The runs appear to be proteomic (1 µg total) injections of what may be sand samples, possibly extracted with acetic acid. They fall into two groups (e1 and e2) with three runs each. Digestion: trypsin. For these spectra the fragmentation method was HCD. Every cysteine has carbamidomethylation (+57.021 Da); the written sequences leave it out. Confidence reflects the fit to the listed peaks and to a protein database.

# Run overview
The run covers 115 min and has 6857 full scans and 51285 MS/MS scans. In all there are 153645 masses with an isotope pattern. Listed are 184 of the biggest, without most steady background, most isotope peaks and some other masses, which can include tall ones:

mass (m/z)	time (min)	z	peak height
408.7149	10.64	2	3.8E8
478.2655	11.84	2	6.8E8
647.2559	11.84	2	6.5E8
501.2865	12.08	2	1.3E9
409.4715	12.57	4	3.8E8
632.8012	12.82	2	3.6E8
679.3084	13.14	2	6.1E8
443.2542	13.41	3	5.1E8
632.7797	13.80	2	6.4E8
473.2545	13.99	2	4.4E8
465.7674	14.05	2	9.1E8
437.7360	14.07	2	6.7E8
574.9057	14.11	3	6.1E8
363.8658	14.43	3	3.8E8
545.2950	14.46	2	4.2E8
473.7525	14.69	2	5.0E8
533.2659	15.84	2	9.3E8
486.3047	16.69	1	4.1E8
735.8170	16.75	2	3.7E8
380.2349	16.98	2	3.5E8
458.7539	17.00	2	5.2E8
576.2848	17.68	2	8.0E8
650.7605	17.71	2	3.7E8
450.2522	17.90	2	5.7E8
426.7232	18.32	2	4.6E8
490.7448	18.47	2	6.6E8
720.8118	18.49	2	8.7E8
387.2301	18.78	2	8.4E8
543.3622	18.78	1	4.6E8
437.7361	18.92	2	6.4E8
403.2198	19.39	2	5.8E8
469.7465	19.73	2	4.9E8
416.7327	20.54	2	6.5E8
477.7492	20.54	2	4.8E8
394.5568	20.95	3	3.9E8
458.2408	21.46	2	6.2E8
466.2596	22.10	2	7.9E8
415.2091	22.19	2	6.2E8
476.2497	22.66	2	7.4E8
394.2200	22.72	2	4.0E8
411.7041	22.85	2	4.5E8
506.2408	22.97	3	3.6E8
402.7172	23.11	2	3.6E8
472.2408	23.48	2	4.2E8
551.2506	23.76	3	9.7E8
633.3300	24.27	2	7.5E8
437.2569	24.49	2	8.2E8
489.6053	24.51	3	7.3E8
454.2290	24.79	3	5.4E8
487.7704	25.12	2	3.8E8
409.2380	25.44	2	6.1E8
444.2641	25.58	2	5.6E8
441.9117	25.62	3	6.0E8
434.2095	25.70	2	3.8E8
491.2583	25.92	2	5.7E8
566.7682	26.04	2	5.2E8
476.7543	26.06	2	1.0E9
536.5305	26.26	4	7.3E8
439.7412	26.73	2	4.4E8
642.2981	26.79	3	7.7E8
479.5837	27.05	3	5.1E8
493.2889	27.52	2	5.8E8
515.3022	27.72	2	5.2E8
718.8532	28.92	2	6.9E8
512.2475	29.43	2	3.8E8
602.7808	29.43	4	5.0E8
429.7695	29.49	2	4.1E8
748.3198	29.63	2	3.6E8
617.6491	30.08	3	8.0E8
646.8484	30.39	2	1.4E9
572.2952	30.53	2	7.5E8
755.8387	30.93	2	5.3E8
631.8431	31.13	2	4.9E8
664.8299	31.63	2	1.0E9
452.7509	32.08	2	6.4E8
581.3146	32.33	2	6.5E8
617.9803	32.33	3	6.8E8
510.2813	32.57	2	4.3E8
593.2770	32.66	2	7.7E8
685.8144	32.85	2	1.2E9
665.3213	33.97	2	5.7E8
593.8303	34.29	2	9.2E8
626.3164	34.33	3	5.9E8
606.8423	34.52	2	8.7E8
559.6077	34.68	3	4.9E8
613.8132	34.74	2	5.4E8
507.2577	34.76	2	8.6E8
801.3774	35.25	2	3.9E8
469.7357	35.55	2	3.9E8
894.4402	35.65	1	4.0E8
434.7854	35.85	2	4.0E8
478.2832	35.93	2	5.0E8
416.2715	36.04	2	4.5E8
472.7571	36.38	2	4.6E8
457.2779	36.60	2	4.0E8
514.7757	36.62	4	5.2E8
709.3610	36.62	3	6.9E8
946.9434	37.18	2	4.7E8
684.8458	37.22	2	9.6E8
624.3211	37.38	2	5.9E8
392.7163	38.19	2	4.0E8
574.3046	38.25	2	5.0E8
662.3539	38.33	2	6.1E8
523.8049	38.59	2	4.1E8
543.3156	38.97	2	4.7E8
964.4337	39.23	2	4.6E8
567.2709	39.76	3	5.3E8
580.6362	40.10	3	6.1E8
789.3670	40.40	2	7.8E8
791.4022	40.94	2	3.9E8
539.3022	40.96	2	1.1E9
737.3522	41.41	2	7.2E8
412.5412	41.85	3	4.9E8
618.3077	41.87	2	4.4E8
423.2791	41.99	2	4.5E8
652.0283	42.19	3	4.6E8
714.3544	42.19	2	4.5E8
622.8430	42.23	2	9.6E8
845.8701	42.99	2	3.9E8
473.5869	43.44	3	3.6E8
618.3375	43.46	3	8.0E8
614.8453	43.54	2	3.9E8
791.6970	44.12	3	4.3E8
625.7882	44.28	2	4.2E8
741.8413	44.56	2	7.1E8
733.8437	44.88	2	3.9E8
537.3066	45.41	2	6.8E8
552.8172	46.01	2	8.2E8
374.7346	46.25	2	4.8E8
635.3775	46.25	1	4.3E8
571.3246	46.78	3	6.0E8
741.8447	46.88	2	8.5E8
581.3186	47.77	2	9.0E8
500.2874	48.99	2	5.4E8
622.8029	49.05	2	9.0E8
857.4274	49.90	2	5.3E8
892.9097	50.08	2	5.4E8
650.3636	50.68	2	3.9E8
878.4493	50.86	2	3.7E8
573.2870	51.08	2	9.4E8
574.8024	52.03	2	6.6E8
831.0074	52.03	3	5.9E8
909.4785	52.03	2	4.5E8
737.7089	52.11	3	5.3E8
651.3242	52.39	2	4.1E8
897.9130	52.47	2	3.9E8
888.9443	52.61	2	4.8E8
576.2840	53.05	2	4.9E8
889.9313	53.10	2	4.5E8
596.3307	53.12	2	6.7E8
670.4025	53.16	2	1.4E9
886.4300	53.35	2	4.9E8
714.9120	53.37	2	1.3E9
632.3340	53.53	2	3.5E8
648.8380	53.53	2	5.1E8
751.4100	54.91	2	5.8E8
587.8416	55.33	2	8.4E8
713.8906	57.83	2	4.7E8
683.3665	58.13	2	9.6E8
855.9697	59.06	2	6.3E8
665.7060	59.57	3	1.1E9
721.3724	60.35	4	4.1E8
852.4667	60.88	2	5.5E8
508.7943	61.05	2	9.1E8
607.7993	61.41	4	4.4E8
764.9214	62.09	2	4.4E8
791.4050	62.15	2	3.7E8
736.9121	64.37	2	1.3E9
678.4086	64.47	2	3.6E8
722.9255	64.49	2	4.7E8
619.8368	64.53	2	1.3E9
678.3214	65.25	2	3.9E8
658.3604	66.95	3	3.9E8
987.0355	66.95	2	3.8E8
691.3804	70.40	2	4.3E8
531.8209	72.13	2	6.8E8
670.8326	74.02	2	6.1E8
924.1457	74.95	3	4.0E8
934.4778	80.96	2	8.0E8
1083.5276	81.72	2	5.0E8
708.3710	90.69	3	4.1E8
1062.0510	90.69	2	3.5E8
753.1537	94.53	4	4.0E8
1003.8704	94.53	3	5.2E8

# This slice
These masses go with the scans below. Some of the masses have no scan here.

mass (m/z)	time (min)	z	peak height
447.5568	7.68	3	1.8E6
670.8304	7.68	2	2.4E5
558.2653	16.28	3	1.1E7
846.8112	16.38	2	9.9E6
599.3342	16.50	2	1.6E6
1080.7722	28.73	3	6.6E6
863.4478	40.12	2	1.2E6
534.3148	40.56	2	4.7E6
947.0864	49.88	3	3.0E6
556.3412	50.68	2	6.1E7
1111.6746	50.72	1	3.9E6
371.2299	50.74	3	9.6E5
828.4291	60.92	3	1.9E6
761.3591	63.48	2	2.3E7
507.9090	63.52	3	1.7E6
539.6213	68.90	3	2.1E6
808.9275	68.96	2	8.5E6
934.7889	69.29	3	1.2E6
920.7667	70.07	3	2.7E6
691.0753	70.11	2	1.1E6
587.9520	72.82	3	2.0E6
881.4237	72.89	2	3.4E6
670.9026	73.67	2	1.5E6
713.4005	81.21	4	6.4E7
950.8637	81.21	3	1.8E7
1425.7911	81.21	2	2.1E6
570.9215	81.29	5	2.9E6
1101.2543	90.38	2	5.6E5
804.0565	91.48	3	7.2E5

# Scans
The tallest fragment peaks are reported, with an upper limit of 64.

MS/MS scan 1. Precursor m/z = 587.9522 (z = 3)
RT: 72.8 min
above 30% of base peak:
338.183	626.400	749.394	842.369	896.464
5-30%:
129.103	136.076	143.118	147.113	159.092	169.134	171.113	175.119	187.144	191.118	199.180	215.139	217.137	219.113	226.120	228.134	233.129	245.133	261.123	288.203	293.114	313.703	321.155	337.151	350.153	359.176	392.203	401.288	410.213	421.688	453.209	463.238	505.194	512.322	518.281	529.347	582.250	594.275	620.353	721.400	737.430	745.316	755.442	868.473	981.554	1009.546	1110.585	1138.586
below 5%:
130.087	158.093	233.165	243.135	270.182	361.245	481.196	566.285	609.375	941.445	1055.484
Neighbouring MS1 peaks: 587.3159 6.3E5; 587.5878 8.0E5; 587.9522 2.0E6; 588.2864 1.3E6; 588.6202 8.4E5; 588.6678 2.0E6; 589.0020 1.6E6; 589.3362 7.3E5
Ions assigned:
175.119,y1
338.183,y2
453.209,y3
582.250,y4
745.316,y5
842.369,y6
421.688,y6^2
941.445,y7
1055.484,y8
245.133,b2
392.203,b3
463.238,b4
594.275,b5
158.093,y1-NH3
321.155,y2-NH3
217.137,a2
566.285,a5
350.153,int MFA
359.176,int MLN
481.196,int MFAM
505.194,int PYED
136.076,Y immonium
Call: IMFAMLNVPYEDYR
Assignment confidence: secure, 99%

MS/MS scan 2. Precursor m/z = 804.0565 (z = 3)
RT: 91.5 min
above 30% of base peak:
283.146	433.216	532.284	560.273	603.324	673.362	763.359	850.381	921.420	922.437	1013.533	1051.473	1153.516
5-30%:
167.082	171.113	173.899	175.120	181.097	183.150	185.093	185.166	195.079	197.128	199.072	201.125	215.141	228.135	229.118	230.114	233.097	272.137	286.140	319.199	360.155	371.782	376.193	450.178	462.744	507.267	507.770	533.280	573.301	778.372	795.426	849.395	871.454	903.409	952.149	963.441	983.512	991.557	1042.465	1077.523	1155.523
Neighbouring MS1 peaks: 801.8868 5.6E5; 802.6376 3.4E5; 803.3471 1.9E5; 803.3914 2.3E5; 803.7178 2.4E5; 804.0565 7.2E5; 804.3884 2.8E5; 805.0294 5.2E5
Ions assigned:
175.120,y1
376.193,y3
433.216,y4
532.284,y5
603.324,y6
763.359,y7
850.381,y8
921.420,y9
1153.516,y11
185.093,b2
560.273,b5
673.362,b6
871.454,b8
1013.533,b10
272.137,y2-NH3
903.409,y9-H2O
167.082,b2-H2O
171.113,int AV
197.128,int LT-H2O
201.125,int DI-CO
215.141,int LT
228.135,int AVG
229.118,int DI
233.097,int TM
360.155,int PFD
Call: SPFDILPTAAMLTMASCAVGSNR
Assignment confidence: secure, 99%

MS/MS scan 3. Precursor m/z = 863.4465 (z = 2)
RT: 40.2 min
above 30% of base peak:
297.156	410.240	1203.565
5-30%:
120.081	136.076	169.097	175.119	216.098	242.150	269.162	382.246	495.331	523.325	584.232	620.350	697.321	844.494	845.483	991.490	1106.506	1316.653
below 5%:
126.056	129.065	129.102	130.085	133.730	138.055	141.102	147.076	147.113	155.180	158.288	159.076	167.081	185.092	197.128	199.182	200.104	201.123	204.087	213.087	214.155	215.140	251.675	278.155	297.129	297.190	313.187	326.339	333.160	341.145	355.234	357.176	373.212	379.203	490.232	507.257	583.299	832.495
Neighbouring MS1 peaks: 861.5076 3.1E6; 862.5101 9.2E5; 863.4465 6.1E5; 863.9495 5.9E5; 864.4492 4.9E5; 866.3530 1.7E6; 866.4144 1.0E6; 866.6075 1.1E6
Ions assigned:
147.113,y1
278.155,y2
379.203,y3
507.257,y4
620.350,y5
991.490,y9
1106.506,y10
1203.565,y11
1316.653,y12
169.097,b2
297.156,b3
410.240,b4
523.325,b5
129.102,y1-H2O
130.085,y1-NH3
490.232,y4-NH3
141.102,a2
269.162,a3
382.246,a4
495.331,a5
185.092,int PD-CO
200.104,int AQ
213.087,int PD
214.155,int QI-CO
242.150,int QI
313.187,int AQI
341.145,int PDQ
355.234,int QII
357.176,int GGEI
584.232,int PDQGGE
Call: PAQIIPDQGGEIQTMK
Assignment confidence: secure, 99%

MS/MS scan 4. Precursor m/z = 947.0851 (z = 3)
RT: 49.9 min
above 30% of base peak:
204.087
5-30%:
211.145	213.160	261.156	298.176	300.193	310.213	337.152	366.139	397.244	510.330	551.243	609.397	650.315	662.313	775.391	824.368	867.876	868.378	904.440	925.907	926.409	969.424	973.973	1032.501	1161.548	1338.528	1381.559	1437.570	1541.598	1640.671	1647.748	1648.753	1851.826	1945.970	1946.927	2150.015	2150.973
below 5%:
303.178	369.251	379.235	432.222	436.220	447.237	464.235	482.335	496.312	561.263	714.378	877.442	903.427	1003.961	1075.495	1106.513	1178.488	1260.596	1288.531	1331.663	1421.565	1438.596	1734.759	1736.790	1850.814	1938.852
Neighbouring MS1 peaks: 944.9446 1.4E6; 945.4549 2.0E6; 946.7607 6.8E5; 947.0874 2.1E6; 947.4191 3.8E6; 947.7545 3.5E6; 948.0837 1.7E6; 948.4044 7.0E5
Ions assigned:
261.156,y2
447.237,y3
903.427,y7
1178.488,y9
1338.528,y10
1647.748,y13
824.368,y13^2
1734.759,y14
867.876,y14^2
213.160,b2
300.193,b3
397.244,b4
510.330,b5
609.397,b6
379.235,b4-H2O
369.251,a4
482.335,a5
204.087,HexNAc oxonium
366.139,HexHexNAc oxonium
973.973,Y0^2
1075.495,Y1^2
1946.927,Y0
2150.015,Y1
211.145,int PL
298.176,int SPL
310.213,int PLV
868.378,y14^2 isotope
1648.753,y13 isotope
Call: IVSPLVCCDNDNLWN(+892.32)K
Assignment confidence: probable, 90%

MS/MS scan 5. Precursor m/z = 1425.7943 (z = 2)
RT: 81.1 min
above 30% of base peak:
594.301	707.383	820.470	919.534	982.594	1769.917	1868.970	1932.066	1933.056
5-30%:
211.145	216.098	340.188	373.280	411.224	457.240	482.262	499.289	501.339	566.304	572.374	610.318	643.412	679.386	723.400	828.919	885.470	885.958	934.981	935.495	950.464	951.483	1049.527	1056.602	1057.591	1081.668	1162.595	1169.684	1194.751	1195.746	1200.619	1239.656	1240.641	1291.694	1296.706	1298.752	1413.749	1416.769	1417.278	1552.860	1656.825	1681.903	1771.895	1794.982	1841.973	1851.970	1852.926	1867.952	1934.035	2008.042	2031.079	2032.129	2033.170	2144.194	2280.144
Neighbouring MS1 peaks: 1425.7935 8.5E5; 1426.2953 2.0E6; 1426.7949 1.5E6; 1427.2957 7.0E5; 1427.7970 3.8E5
Ions assigned:
373.280,y3
501.339,y4
572.374,y5
643.412,y6
982.594,y9
1081.668,y10
1194.751,y11
1552.860,y14
1681.903,y15
1794.982,y16
1932.066,y17
2031.079,y18
2144.194,y19
216.098,b2
457.240,b4
594.301,b5
707.383,b6
820.470,b7
919.534,b8
1056.602,b9
1169.684,b10
1656.825,b14
828.919,b14^2
1769.917,b15
885.470,b15^2
1868.970,b16
934.981,b16^2
1239.656,b22^2
1851.970,b16-NH3
566.304,a5
679.386,a6
1416.769,parent-H2O^2
1417.278,parent-NH3^2
211.145,int PL
340.188,int PLE
411.224,int PLEA
482.262,int PLEAA
610.318,int PLEAAQ
1195.746,y11 isotope
1933.056,y17 isotope
Call: NTIQHILVHIENEDIVPLEAAQLLK
Assignment confidence: secure, 99%

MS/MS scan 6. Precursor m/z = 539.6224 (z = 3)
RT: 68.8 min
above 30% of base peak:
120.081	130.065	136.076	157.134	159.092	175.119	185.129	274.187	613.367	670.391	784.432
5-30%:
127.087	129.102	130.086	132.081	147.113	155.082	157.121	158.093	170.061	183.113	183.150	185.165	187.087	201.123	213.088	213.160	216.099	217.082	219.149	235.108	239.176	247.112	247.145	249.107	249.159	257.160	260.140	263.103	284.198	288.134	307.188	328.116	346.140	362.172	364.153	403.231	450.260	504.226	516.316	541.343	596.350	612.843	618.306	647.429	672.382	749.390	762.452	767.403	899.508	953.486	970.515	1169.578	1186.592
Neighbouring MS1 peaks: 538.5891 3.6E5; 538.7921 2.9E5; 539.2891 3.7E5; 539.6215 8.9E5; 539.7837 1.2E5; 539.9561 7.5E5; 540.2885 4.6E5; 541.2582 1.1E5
Ions assigned:
175.119,y1
274.187,y2
403.231,y3
516.316,y4
613.367,y5
307.188,y5^2
670.391,y6
784.432,y7
970.515,y8
1186.592,y10
185.129,b2
284.198,b3
158.093,y1-NH3
257.160,y2-NH3
767.403,y7-NH3
953.486,y8-NH3
157.134,a2
127.087,int GP-CO
155.082,int GP
185.165,int LV-CO
213.160,int LV
217.082,int DT
219.149,int VF-CO
235.108,int FD-CO
247.145,int VF
260.140,int TW-CO
263.103,int FD
288.134,int TW
346.140,int FDT-H2O
362.172,int VFD
364.153,int FDT
120.081,F immonium
159.092,W immonium
Call: ALVFDTWNGPLEVR
Assignment confidence: secure, 99%

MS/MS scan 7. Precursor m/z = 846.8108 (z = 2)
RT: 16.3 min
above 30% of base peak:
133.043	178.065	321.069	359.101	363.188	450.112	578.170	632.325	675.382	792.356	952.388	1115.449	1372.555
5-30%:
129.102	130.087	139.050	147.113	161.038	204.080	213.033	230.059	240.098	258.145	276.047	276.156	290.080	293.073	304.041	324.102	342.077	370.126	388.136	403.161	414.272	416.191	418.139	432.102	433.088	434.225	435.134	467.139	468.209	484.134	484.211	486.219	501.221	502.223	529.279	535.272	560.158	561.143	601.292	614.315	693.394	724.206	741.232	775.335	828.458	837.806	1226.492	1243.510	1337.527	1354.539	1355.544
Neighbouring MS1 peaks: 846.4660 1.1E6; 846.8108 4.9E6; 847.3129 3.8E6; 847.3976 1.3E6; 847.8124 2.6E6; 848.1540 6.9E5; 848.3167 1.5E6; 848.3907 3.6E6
Ions assigned:
147.113,y1
276.156,y2
363.188,y3
434.225,y4
535.272,y5
632.325,y6
792.356,y7
952.388,y8
1115.449,y9
1243.510,y10
1372.555,y11
321.069,b2
450.112,b3
578.170,b4
741.232,b5
129.102,y1-H2O
130.087,y1-NH3
258.145,y2-H2O
614.315,y6-H2O
775.335,y7-NH3
1226.492,y10-NH3
1354.539,y11-H2O
432.102,b3-H2O
560.158,b4-H2O
561.143,b4-NH3
724.206,b5-NH3
133.043,a1
293.073,a2
837.806,parent-H2O^2
290.080,int CE
324.102,int YC
418.139,int CEQ
484.134,int YCC
486.219,int PTASE
1355.544,y11-H2O isotope
Call: CCEQYCCPTASEK
Assignment confidence: secure, 99%

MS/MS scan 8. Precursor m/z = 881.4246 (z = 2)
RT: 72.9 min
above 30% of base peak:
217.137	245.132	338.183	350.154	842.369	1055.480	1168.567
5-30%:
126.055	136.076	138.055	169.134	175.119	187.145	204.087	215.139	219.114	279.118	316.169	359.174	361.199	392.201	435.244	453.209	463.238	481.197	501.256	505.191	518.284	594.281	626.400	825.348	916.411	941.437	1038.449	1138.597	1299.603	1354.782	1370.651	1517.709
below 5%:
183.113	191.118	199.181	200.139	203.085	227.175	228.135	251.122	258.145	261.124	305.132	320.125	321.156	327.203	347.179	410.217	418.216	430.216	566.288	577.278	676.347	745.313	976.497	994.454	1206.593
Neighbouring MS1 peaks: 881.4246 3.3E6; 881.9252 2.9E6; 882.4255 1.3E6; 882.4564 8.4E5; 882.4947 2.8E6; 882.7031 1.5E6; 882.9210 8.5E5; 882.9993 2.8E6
The same neutral mass as scan 1, in a different charge state and at about the same time. The peaks in common include scan 1's b5, y1, y2, y3, y5, y6, y7 and y8.
Ions assigned:
175.119,y1
338.183,y2
453.209,y3
745.313,y5
842.369,y6
941.437,y7
1055.480,y8
1168.567,y9
1299.603,y10
1370.651,y11
1517.709,y12
245.132,b2
392.201,b3
463.238,b4
594.281,b5
321.156,y2-NH3
825.348,y6-NH3
1038.449,y8-NH3
217.137,a2
435.244,a4
566.288,a5
191.118,int FA-CO
200.139,int LN-CO
203.085,int AM
219.114,int FA
228.135,int LN
251.122,int MF-CO
261.124,int PY
279.118,int MF
316.169,int AML
327.203,int LNV
350.154,int MFA
359.174,int MLN
481.197,int MFAM
505.191,int PYED
136.076,Y immonium
Call: IMFAMLNVPYEDYR
Assignment confidence: secure, 99%

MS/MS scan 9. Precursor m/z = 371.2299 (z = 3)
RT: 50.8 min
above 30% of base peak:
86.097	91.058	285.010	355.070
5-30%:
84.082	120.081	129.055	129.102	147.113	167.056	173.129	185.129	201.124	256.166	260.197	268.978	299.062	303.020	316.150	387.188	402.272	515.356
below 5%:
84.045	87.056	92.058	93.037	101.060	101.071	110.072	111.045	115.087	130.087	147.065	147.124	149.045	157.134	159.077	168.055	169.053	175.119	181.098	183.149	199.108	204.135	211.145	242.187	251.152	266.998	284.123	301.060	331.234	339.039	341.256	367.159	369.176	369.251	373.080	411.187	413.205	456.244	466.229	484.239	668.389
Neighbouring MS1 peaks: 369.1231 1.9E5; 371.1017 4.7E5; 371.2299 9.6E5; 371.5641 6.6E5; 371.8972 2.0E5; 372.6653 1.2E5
Ions assigned:
147.113,y1
260.197,y2
331.234,y3
402.272,y4
515.356,y5
201.124,b2
316.150,b3
387.188,b4
484.239,b5
129.102,y1-H2O
130.087,y1-NH3
242.187,y2-H2O
369.176,b4-H2O
466.229,b5-H2O
173.129,a2
456.244,a5
256.166,int LAA
284.123,int DAP
369.251,int ILAA
84.082,K-NH3 immonium
86.097,L/I immonium
Call: TVDAPILAAIK
Assignment confidence: secure, 99%

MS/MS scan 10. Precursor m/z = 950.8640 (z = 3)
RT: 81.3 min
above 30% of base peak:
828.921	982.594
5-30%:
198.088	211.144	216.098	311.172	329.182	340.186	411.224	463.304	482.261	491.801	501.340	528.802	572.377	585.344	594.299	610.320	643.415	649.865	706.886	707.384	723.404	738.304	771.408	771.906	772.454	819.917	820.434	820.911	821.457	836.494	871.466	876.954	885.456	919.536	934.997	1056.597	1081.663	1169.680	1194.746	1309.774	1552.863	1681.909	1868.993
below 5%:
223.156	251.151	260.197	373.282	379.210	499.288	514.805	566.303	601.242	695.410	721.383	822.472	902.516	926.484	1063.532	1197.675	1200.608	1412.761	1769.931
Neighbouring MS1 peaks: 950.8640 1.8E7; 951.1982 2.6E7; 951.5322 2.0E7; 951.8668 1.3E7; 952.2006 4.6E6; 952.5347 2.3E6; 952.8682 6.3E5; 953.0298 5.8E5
Same neutral mass as scan 5, at another charge and at about the same time. The peaks in common include that scan's y4, y5, y6, y9, y10, y11, y14 and y15.
Ions assigned:
260.197,y2
373.282,y3
501.340,y4
572.377,y5
643.415,y6
772.454,y7
982.594,y9
491.801,y9^2
1081.663,y10
1194.746,y11
1309.774,y12
1552.863,y14
1681.909,y15
1197.675,y21^2
216.098,b2
329.182,b3
594.299,b5
707.384,b6
919.536,b8
1056.597,b9
528.802,b9^2
1169.680,b10
585.344,b10^2
649.865,b11^2
1412.761,b12
706.886,b12^2
771.408,b13^2
828.921,b14^2
1769.931,b15
885.456,b15^2
1868.993,b16
934.997,b16^2
198.088,b2-H2O
311.172,b3-H2O
902.516,b8-NH3
819.917,b14-H2O^2
876.954,b15-NH3^2
926.484,b16-NH3^2
566.303,a5
211.144,int PL
223.156,int HI-CO
251.151,int HI
340.186,int PLE
379.210,int IQH
411.224,int PLEA
463.304,int HILV
482.261,int PLEAA
610.320,int PLEAAQ
771.906,b13^2 isotope
Call: NTIQHILVHIENEDIVPLEAAQLLK
Assignment confidence: secure, 99%

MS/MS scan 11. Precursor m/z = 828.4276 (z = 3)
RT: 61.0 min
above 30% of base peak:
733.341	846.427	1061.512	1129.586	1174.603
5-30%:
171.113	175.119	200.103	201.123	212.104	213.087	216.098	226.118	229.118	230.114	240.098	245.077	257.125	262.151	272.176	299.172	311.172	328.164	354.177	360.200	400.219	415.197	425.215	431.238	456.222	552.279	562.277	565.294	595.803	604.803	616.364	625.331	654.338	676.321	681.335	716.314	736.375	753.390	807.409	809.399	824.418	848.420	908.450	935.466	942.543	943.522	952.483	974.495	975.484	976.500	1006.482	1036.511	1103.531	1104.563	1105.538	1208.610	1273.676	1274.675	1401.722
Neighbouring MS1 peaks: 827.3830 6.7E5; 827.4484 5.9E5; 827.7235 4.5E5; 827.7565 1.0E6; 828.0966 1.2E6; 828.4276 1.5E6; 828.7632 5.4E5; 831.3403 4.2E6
Ions assigned:
175.119,y1
360.200,y3
431.238,y4
562.277,y5
676.321,y6
733.341,y7
846.427,y8
974.495,y9
1061.512,y10
1174.603,y11
1273.676,y12
1401.722,y13
171.113,b2
299.172,b3
400.219,b4
625.331,b6
753.390,b7
824.418,b8
952.483,b9
1208.610,b11
716.314,y7-NH3
807.409,b8-NH3
935.466,b9-NH3
200.103,int AQ
201.123,int LS
212.104,int QT-H2O
216.098,int SQ
226.118,int PQ
230.114,int QT
257.125,int QQ
328.164,int QQA
354.177,int PQQ
425.215,int PQQA
456.222,int QQAQ
681.335,int PQQAQQ
1274.675,y12 isotope
Call: VAQTPQQAQQQVLSQIGNMAGQR isolated at M+2
Assignment confidence: secure, 99%

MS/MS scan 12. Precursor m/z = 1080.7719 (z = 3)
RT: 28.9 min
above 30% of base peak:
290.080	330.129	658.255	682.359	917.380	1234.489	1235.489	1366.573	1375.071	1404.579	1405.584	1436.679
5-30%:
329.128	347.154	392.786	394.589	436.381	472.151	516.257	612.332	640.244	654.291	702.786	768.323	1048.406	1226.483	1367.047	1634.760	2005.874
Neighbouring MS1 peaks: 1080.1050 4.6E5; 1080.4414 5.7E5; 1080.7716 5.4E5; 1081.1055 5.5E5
Ions assigned:
654.291,y5
768.323,y6
1404.579,y11
702.786,y11^2
1234.489,y21^2
1375.071,y24^2
330.129,b3
658.255,b6
1048.406,y8-NH3
1366.573,y24-NH3^2
472.151,b4-H2O
640.244,b6-H2O
290.080,int EC
329.128,int CPA
1405.584,y11 isotope
Call: EAECPAIGSQTCGTNEEPNQCHNACFEK isolated at M+2
Assignment confidence: probable, 90%

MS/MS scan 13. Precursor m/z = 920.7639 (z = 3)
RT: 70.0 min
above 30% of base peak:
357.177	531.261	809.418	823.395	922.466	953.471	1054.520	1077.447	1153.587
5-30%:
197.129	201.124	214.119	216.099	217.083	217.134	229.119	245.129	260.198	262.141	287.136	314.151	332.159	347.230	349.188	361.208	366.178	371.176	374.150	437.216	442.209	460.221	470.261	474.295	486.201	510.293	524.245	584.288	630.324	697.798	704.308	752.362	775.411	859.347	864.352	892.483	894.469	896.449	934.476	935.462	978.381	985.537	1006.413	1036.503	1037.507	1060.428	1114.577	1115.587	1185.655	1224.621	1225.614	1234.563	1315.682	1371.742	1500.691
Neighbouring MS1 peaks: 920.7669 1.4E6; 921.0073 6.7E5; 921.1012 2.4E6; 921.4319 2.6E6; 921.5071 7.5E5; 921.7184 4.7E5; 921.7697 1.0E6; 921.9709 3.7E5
Ions assigned:
260.198,y2
347.230,y3
510.293,y4
809.418,y7
896.449,y8
953.471,y9
1054.520,y10
1153.587,y11
1224.621,y12
214.119,b2
374.150,b3
584.288,b5
859.347,b7
1006.413,b8
1077.447,b9
935.462,y9-H2O
1036.503,y10-H2O
1060.428,b9-NH3
201.124,int VT
216.099,int SQ
217.134,int PF-CO
245.129,int PF
287.136,int SQA
314.151,int PFS-H2O
332.159,int PFS
371.176,int CPL
460.221,int PFSQ
486.201,int PLCD
531.261,int PFSQA
630.324,int PFSQAV
704.308,int PLCDFA
1225.614,y12 isotope
Call: VNCPLCDFAPFSQAVTGSGNQYSIK
Assignment confidence: secure, 99%

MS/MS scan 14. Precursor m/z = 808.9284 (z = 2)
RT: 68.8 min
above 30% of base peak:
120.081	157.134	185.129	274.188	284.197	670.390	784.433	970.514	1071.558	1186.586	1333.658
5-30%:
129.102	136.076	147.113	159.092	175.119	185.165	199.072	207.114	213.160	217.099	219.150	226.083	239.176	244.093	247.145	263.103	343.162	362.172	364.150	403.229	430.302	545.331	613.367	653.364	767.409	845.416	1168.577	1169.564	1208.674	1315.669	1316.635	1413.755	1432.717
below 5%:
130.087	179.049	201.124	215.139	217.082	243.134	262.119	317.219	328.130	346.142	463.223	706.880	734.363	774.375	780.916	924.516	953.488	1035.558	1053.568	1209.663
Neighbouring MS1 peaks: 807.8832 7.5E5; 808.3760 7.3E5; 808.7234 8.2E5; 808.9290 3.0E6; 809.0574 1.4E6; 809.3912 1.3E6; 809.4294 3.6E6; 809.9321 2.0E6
The same neutral mass as scan 6, at another charge and at about the same time. The peaks in common include scan 6's y1, y2, y3, y5, y6, y7, y8 and y10.
Ions assigned:
175.119,y1
274.188,y2
403.229,y3
613.367,y5
670.390,y6
784.433,y7
970.514,y8
1071.558,y9
1186.586,y10
1333.658,y11
1432.717,y12
185.129,b2
284.197,b3
653.364,y6-NH3
767.409,y7-NH3
953.488,y8-NH3
1168.577,y10-H2O
1169.564,y10-NH3
1316.635,y11-NH3
157.134,a2
185.165,int LV-CO
199.072,int DT-H2O
213.160,int LV
215.139,int LE-CO
217.082,int DT
219.150,int VF-CO
243.134,int LE
247.145,int VF
263.103,int FD
346.142,int FDT-H2O
362.172,int VFD
364.150,int FDT
120.081,F immonium
159.092,W immonium
Call: ALVFDTWNGPLEVR
Assignment confidence: secure, 99%
Apparently also in the isolation window: ENFSDTGNFGFGVQEHIDLGIK, charge 3, m/z 808.72; its peaks: y1 147.113, b2 244.093, y3 317.219, y4 430.302, y5 545.331, y8 924.516

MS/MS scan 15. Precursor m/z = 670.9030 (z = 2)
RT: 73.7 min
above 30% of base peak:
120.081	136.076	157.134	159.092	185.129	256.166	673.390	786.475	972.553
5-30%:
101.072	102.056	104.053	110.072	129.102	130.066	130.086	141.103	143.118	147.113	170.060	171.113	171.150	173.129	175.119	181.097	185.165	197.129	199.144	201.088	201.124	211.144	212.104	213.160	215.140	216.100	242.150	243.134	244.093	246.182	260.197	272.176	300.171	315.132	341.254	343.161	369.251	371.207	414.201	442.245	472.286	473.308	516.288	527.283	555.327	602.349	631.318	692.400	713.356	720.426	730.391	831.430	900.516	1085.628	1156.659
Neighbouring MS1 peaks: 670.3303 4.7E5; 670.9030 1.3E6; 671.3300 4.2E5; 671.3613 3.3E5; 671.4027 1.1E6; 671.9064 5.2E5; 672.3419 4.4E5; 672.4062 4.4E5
Ions assigned:
147.113,y1
260.197,y2
473.308,y4
602.349,y5
673.390,y6
786.475,y7
972.553,y8
1085.628,y9
185.129,b2
256.166,b3
369.251,b4
555.327,b5
129.102,y1-H2O
130.086,y1-NH3
341.254,y3-H2O
157.134,a2
185.165,int VL-CO
201.088,int AE
213.160,int VL
216.100,int EN-CO
244.093,int EN
272.176,int IW-CO
300.171,int IW
315.132,int AEN
343.161,int ENV
371.207,int AIW
414.201,int AENV
442.245,int AAIW
102.056,E immonium
159.092,W immonium
Call: LAAIWLAENVLK
Assignment confidence: secure, 99%

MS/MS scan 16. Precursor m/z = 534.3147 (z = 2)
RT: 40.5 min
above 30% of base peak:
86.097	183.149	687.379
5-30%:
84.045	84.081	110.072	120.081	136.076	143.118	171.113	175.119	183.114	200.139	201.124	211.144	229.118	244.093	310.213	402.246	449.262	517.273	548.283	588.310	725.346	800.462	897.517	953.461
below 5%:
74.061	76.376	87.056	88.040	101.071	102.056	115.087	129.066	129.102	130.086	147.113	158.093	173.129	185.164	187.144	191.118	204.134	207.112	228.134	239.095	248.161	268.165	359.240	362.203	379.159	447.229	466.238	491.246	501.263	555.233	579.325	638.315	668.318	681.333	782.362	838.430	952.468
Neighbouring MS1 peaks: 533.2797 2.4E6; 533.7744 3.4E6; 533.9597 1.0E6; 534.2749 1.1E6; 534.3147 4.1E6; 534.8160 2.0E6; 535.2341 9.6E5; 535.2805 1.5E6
Ions assigned:
175.119,y1
402.246,y4
517.273,y5
588.310,y6
687.379,y7
800.462,y8
897.517,y9
449.262,y9^2
171.113,b2
268.165,b3
158.093,y1-NH3
143.118,a2
183.149,int IP-CO
211.144,int IP
228.134,int GGI
244.093,int ADG
310.213,int PIV
86.097,L/I immonium
88.040,D immonium
Call: GIPIVADGGIR
Assignment confidence: secure, 99%
Apparently also in the isolation window: IGINICYGR, charge 2, m/z 533.28; its peaks: y4 555.233, y5 668.318, y6 782.362, y8 952.468

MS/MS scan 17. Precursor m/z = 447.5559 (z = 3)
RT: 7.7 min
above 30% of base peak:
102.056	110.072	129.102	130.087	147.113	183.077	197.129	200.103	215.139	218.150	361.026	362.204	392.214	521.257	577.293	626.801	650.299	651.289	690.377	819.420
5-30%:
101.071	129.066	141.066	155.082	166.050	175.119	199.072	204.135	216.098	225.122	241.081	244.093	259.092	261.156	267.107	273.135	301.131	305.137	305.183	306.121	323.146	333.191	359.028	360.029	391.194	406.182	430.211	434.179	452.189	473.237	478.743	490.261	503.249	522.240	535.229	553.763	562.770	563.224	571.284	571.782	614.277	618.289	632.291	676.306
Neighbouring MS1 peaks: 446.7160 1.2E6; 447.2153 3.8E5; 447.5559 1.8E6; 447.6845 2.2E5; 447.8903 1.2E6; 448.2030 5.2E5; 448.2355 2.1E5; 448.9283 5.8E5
Ions assigned:
147.113,y1
204.135,y2
261.156,y3
362.204,y4
490.261,y5
577.293,y6
690.377,y7
819.420,y8
478.743,y9^2
571.284,y11^2
200.103,b2
522.240,b5
651.289,b6
129.102,y1-H2O
130.087,y1-NH3
473.237,y5-NH3
562.770,y11-NH3^2
626.801,y12-NH3^2
183.077,b2-NH3
216.098,int TGG
323.146,int ANH
452.189,int ANHE
101.071,Q immonium
102.056,E immonium
110.072,H immonium
571.782,y11^2 isotope
Call: AQANHELSQTGGK
Assignment confidence: secure, 99%
Apparently also in the isolation window: ELEESSAK, charge 2, m/z 446.72; its peaks: y2 218.150, y3 305.183, y4 392.214, y5 521.257, y6 650.299

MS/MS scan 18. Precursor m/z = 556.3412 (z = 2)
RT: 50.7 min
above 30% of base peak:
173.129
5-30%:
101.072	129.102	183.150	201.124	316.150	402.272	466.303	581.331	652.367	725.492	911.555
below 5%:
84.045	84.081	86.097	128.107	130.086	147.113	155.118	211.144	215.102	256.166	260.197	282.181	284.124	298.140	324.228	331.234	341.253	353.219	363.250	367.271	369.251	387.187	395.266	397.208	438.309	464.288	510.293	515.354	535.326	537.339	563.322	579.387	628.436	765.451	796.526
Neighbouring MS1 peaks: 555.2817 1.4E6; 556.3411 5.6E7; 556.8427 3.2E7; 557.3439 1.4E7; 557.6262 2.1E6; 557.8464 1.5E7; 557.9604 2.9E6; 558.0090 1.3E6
The same neutral mass as scan 9, in a different charge state and at about the same time. Shared peaks include scan 9's b2, b3, b4, y1, y2, y3, y4 and y5.
Ions assigned:
147.113,y1
260.197,y2
331.234,y3
402.272,y4
515.354,y5
628.436,y6
725.492,y7
363.250,y7^2
796.526,y8
911.555,y9
201.124,b2
316.150,b3
387.187,b4
129.102,y1-H2O
130.086,y1-NH3
298.140,b3-H2O
173.129,a2
183.150,int PI-CO
211.144,int PI
215.102,int VD
256.166,int LAA
282.181,int API
284.124,int DAP
324.228,int PIL
369.251,int ILAA
395.266,int APIL
397.208,int DAPI
466.303,int PILAA
579.387,int PILAAI
84.081,K-NH3 immonium
86.097,L/I immonium
Call: TVDAPILAAIK
Assignment confidence: secure, 99%

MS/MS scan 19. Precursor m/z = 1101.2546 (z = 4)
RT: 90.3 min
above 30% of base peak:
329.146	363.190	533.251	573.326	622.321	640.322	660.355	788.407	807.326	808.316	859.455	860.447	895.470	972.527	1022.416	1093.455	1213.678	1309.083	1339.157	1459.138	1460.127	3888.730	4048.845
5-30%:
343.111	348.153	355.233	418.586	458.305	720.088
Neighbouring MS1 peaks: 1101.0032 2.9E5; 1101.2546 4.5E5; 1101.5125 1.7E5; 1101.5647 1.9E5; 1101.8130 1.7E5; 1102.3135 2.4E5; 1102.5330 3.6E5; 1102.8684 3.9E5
Ions assigned:
533.251,y4
807.326,y6
1022.416,y8
1093.455,y9
1459.138,y26^2
329.146,b3
Call: NVDYPYSPLTWFPGFTFVPVHVDGPDQCAASQNCPCTR isolated at M+2
Assignment confidence: uncertain, 60%

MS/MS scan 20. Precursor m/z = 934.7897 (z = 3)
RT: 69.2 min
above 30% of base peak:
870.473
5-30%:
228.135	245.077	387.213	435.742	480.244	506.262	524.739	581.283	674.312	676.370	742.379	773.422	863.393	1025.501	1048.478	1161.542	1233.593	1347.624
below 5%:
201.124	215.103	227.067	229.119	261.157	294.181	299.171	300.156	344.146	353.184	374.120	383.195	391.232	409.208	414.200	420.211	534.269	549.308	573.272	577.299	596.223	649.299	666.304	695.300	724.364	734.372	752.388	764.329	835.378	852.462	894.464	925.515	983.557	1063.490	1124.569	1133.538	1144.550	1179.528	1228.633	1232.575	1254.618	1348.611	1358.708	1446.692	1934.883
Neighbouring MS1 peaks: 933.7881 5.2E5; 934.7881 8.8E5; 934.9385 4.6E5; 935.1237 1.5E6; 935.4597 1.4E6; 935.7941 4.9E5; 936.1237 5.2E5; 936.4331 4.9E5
Ions assigned:
294.181,y2
480.244,y4
676.370,y6
773.422,y7
387.213,y7^2
870.473,y8
435.742,y8^2
983.557,y9
534.269,b5
649.299,b6
764.329,b7
863.393,b8
1048.478,b10
524.739,b10^2
1161.542,b11
581.283,b11^2
1232.575,b12
1347.624,b13
674.312,b13^2
1446.692,b14
852.462,y8-H2O
1144.550,b11-NH3
201.124,int EV-CO
215.103,int VD
227.067,int ED-H2O
228.135,int NL
229.119,int EV
245.077,int ED
299.171,int ANL
300.156,int LAD
344.146,int EVD
374.120,int EDE
383.195,int PVDA
409.208,int PPVD
414.200,int NLAD
506.262,int PPPVD
577.299,int PPPVDA
Call: APHEVDDVANLADVEDEIPPPVDAFK
Assignment confidence: secure, 98%

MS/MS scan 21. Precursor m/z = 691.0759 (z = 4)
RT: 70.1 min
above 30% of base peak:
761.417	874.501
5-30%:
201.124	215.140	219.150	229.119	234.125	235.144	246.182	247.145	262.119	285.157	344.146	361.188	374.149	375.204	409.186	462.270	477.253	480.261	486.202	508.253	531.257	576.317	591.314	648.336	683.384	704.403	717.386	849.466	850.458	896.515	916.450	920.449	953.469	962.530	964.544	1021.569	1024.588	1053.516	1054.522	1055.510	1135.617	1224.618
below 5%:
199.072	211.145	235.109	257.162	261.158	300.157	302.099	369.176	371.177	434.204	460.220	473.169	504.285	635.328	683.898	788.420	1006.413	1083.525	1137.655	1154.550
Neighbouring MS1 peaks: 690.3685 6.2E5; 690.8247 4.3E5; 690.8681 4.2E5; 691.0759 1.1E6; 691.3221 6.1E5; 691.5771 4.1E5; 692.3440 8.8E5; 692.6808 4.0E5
Ions assigned:
953.469,y9
1054.522,y10
1224.618,y12
374.149,b3
1006.413,b8
Call: VNCPLCDFAPFSQAVTGSGNQYSIK isolated at M+1
Assignment confidence: uncertain, 60%

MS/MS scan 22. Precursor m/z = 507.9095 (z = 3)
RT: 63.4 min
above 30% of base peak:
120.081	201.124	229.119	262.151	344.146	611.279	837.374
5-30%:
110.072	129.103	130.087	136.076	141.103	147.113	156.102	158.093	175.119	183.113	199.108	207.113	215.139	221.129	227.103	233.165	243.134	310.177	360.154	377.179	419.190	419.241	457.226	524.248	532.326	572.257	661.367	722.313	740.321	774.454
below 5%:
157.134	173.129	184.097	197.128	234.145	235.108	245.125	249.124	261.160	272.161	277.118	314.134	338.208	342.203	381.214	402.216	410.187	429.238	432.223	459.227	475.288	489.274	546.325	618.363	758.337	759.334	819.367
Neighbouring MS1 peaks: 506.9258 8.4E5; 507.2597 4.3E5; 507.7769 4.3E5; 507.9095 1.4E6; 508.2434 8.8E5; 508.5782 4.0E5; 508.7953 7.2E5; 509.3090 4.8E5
Ions assigned:
175.119,y1
262.151,y2
377.179,y3
524.248,y4
611.279,y5
740.321,y6
837.374,y7
419.190,y7^2
229.119,b2
344.146,b3
457.226,b4
572.257,b5
158.093,y1-NH3
245.125,y2-NH3
360.154,y3-NH3
722.313,y6-H2O
819.367,y7-H2O
410.187,y7-H2O^2
201.124,a2
429.238,a4
199.108,int PE-CO
207.113,int SF-CO
227.103,int PE
235.108,int SF
314.134,int PES
342.203,int LDL
120.081,F immonium
Call: DLDLDIPESFDSR
Assignment confidence: secure, 99%

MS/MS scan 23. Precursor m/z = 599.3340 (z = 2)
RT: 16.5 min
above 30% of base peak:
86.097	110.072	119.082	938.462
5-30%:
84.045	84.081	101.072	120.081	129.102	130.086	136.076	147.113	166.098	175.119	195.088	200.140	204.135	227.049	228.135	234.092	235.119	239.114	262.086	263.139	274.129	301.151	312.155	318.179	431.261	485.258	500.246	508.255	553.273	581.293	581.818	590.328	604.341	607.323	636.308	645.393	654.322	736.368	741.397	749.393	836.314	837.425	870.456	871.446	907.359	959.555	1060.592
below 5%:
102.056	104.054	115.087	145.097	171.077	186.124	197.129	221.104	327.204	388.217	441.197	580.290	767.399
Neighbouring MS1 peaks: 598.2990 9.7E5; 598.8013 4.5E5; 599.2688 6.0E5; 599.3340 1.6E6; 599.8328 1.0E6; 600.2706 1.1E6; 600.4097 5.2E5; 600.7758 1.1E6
Ions assigned:
147.113,y1
204.135,y2
318.179,y3
431.261,y4
645.393,y6
959.555,y9
1060.592,y10
239.114,b2
553.273,b5
654.322,b6
767.399,b7
129.102,y1-H2O
130.086,y1-NH3
186.124,y2-H2O
301.151,y3-NH3
221.104,b2-H2O
636.308,b6-H2O
749.393,b7-H2O
590.328,parent-H2O^2
200.140,int QV-CO
228.135,int QV
84.045,Q-NH3 immonium
84.081,K-NH3 immonium
86.097,L/I immonium
101.072,Q immonium
110.072,H immonium
Call: HTSQVTILNGK
Assignment confidence: secure, 99%

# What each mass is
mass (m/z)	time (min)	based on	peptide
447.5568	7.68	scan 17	AQANHELSQTGGK
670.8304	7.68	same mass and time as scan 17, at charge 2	AQANHELSQTGGK
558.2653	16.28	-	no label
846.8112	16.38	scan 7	CCEQYCCPTASEK
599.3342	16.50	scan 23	HTSQVTILNGK
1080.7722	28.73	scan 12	EAECPAIGSQTCGTNEEPNQCHNACFEK isolated at M+2
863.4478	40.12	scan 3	PAQIIPDQGGEIQTMK
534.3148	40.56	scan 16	GIPIVADGGIR
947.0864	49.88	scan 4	IVSPLVCCDNDNLWN(+892.32)K
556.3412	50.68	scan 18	TVDAPILAAIK
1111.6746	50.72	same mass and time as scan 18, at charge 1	TVDAPILAAIK
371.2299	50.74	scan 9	TVDAPILAAIK
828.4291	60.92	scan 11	VAQTPQQAQQQVLSQIGNMAGQR isolated at M+2
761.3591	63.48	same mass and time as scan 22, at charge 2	DLDLDIPESFDSR
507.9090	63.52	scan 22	DLDLDIPESFDSR
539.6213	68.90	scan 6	ALVFDTWNGPLEVR
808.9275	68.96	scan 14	ALVFDTWNGPLEVR
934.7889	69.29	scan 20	APHEVDDVANLADVEDEIPPPVDAFK
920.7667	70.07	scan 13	VNCPLCDFAPFSQAVTGSGNQYSIK
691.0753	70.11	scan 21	VNCPLCDFAPFSQAVTGSGNQYSIK isolated at M+1 (uncertain)
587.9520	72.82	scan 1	IMFAMLNVPYEDYR
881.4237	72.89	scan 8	IMFAMLNVPYEDYR
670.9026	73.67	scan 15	LAAIWLAENVLK
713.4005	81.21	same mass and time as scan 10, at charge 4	NTIQHILVHIENEDIVPLEAAQLLK
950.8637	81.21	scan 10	NTIQHILVHIENEDIVPLEAAQLLK
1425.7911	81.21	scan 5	NTIQHILVHIENEDIVPLEAAQLLK
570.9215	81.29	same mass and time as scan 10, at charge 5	NTIQHILVHIENEDIVPLEAAQLLK
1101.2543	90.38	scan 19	NVDYPYSPLTWFPGFTFVPVHVDGPDQCAASQNCPCTR isolated at M+2 (uncertain)
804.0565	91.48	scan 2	SPFDILPTAAMLTMASCAVGSNR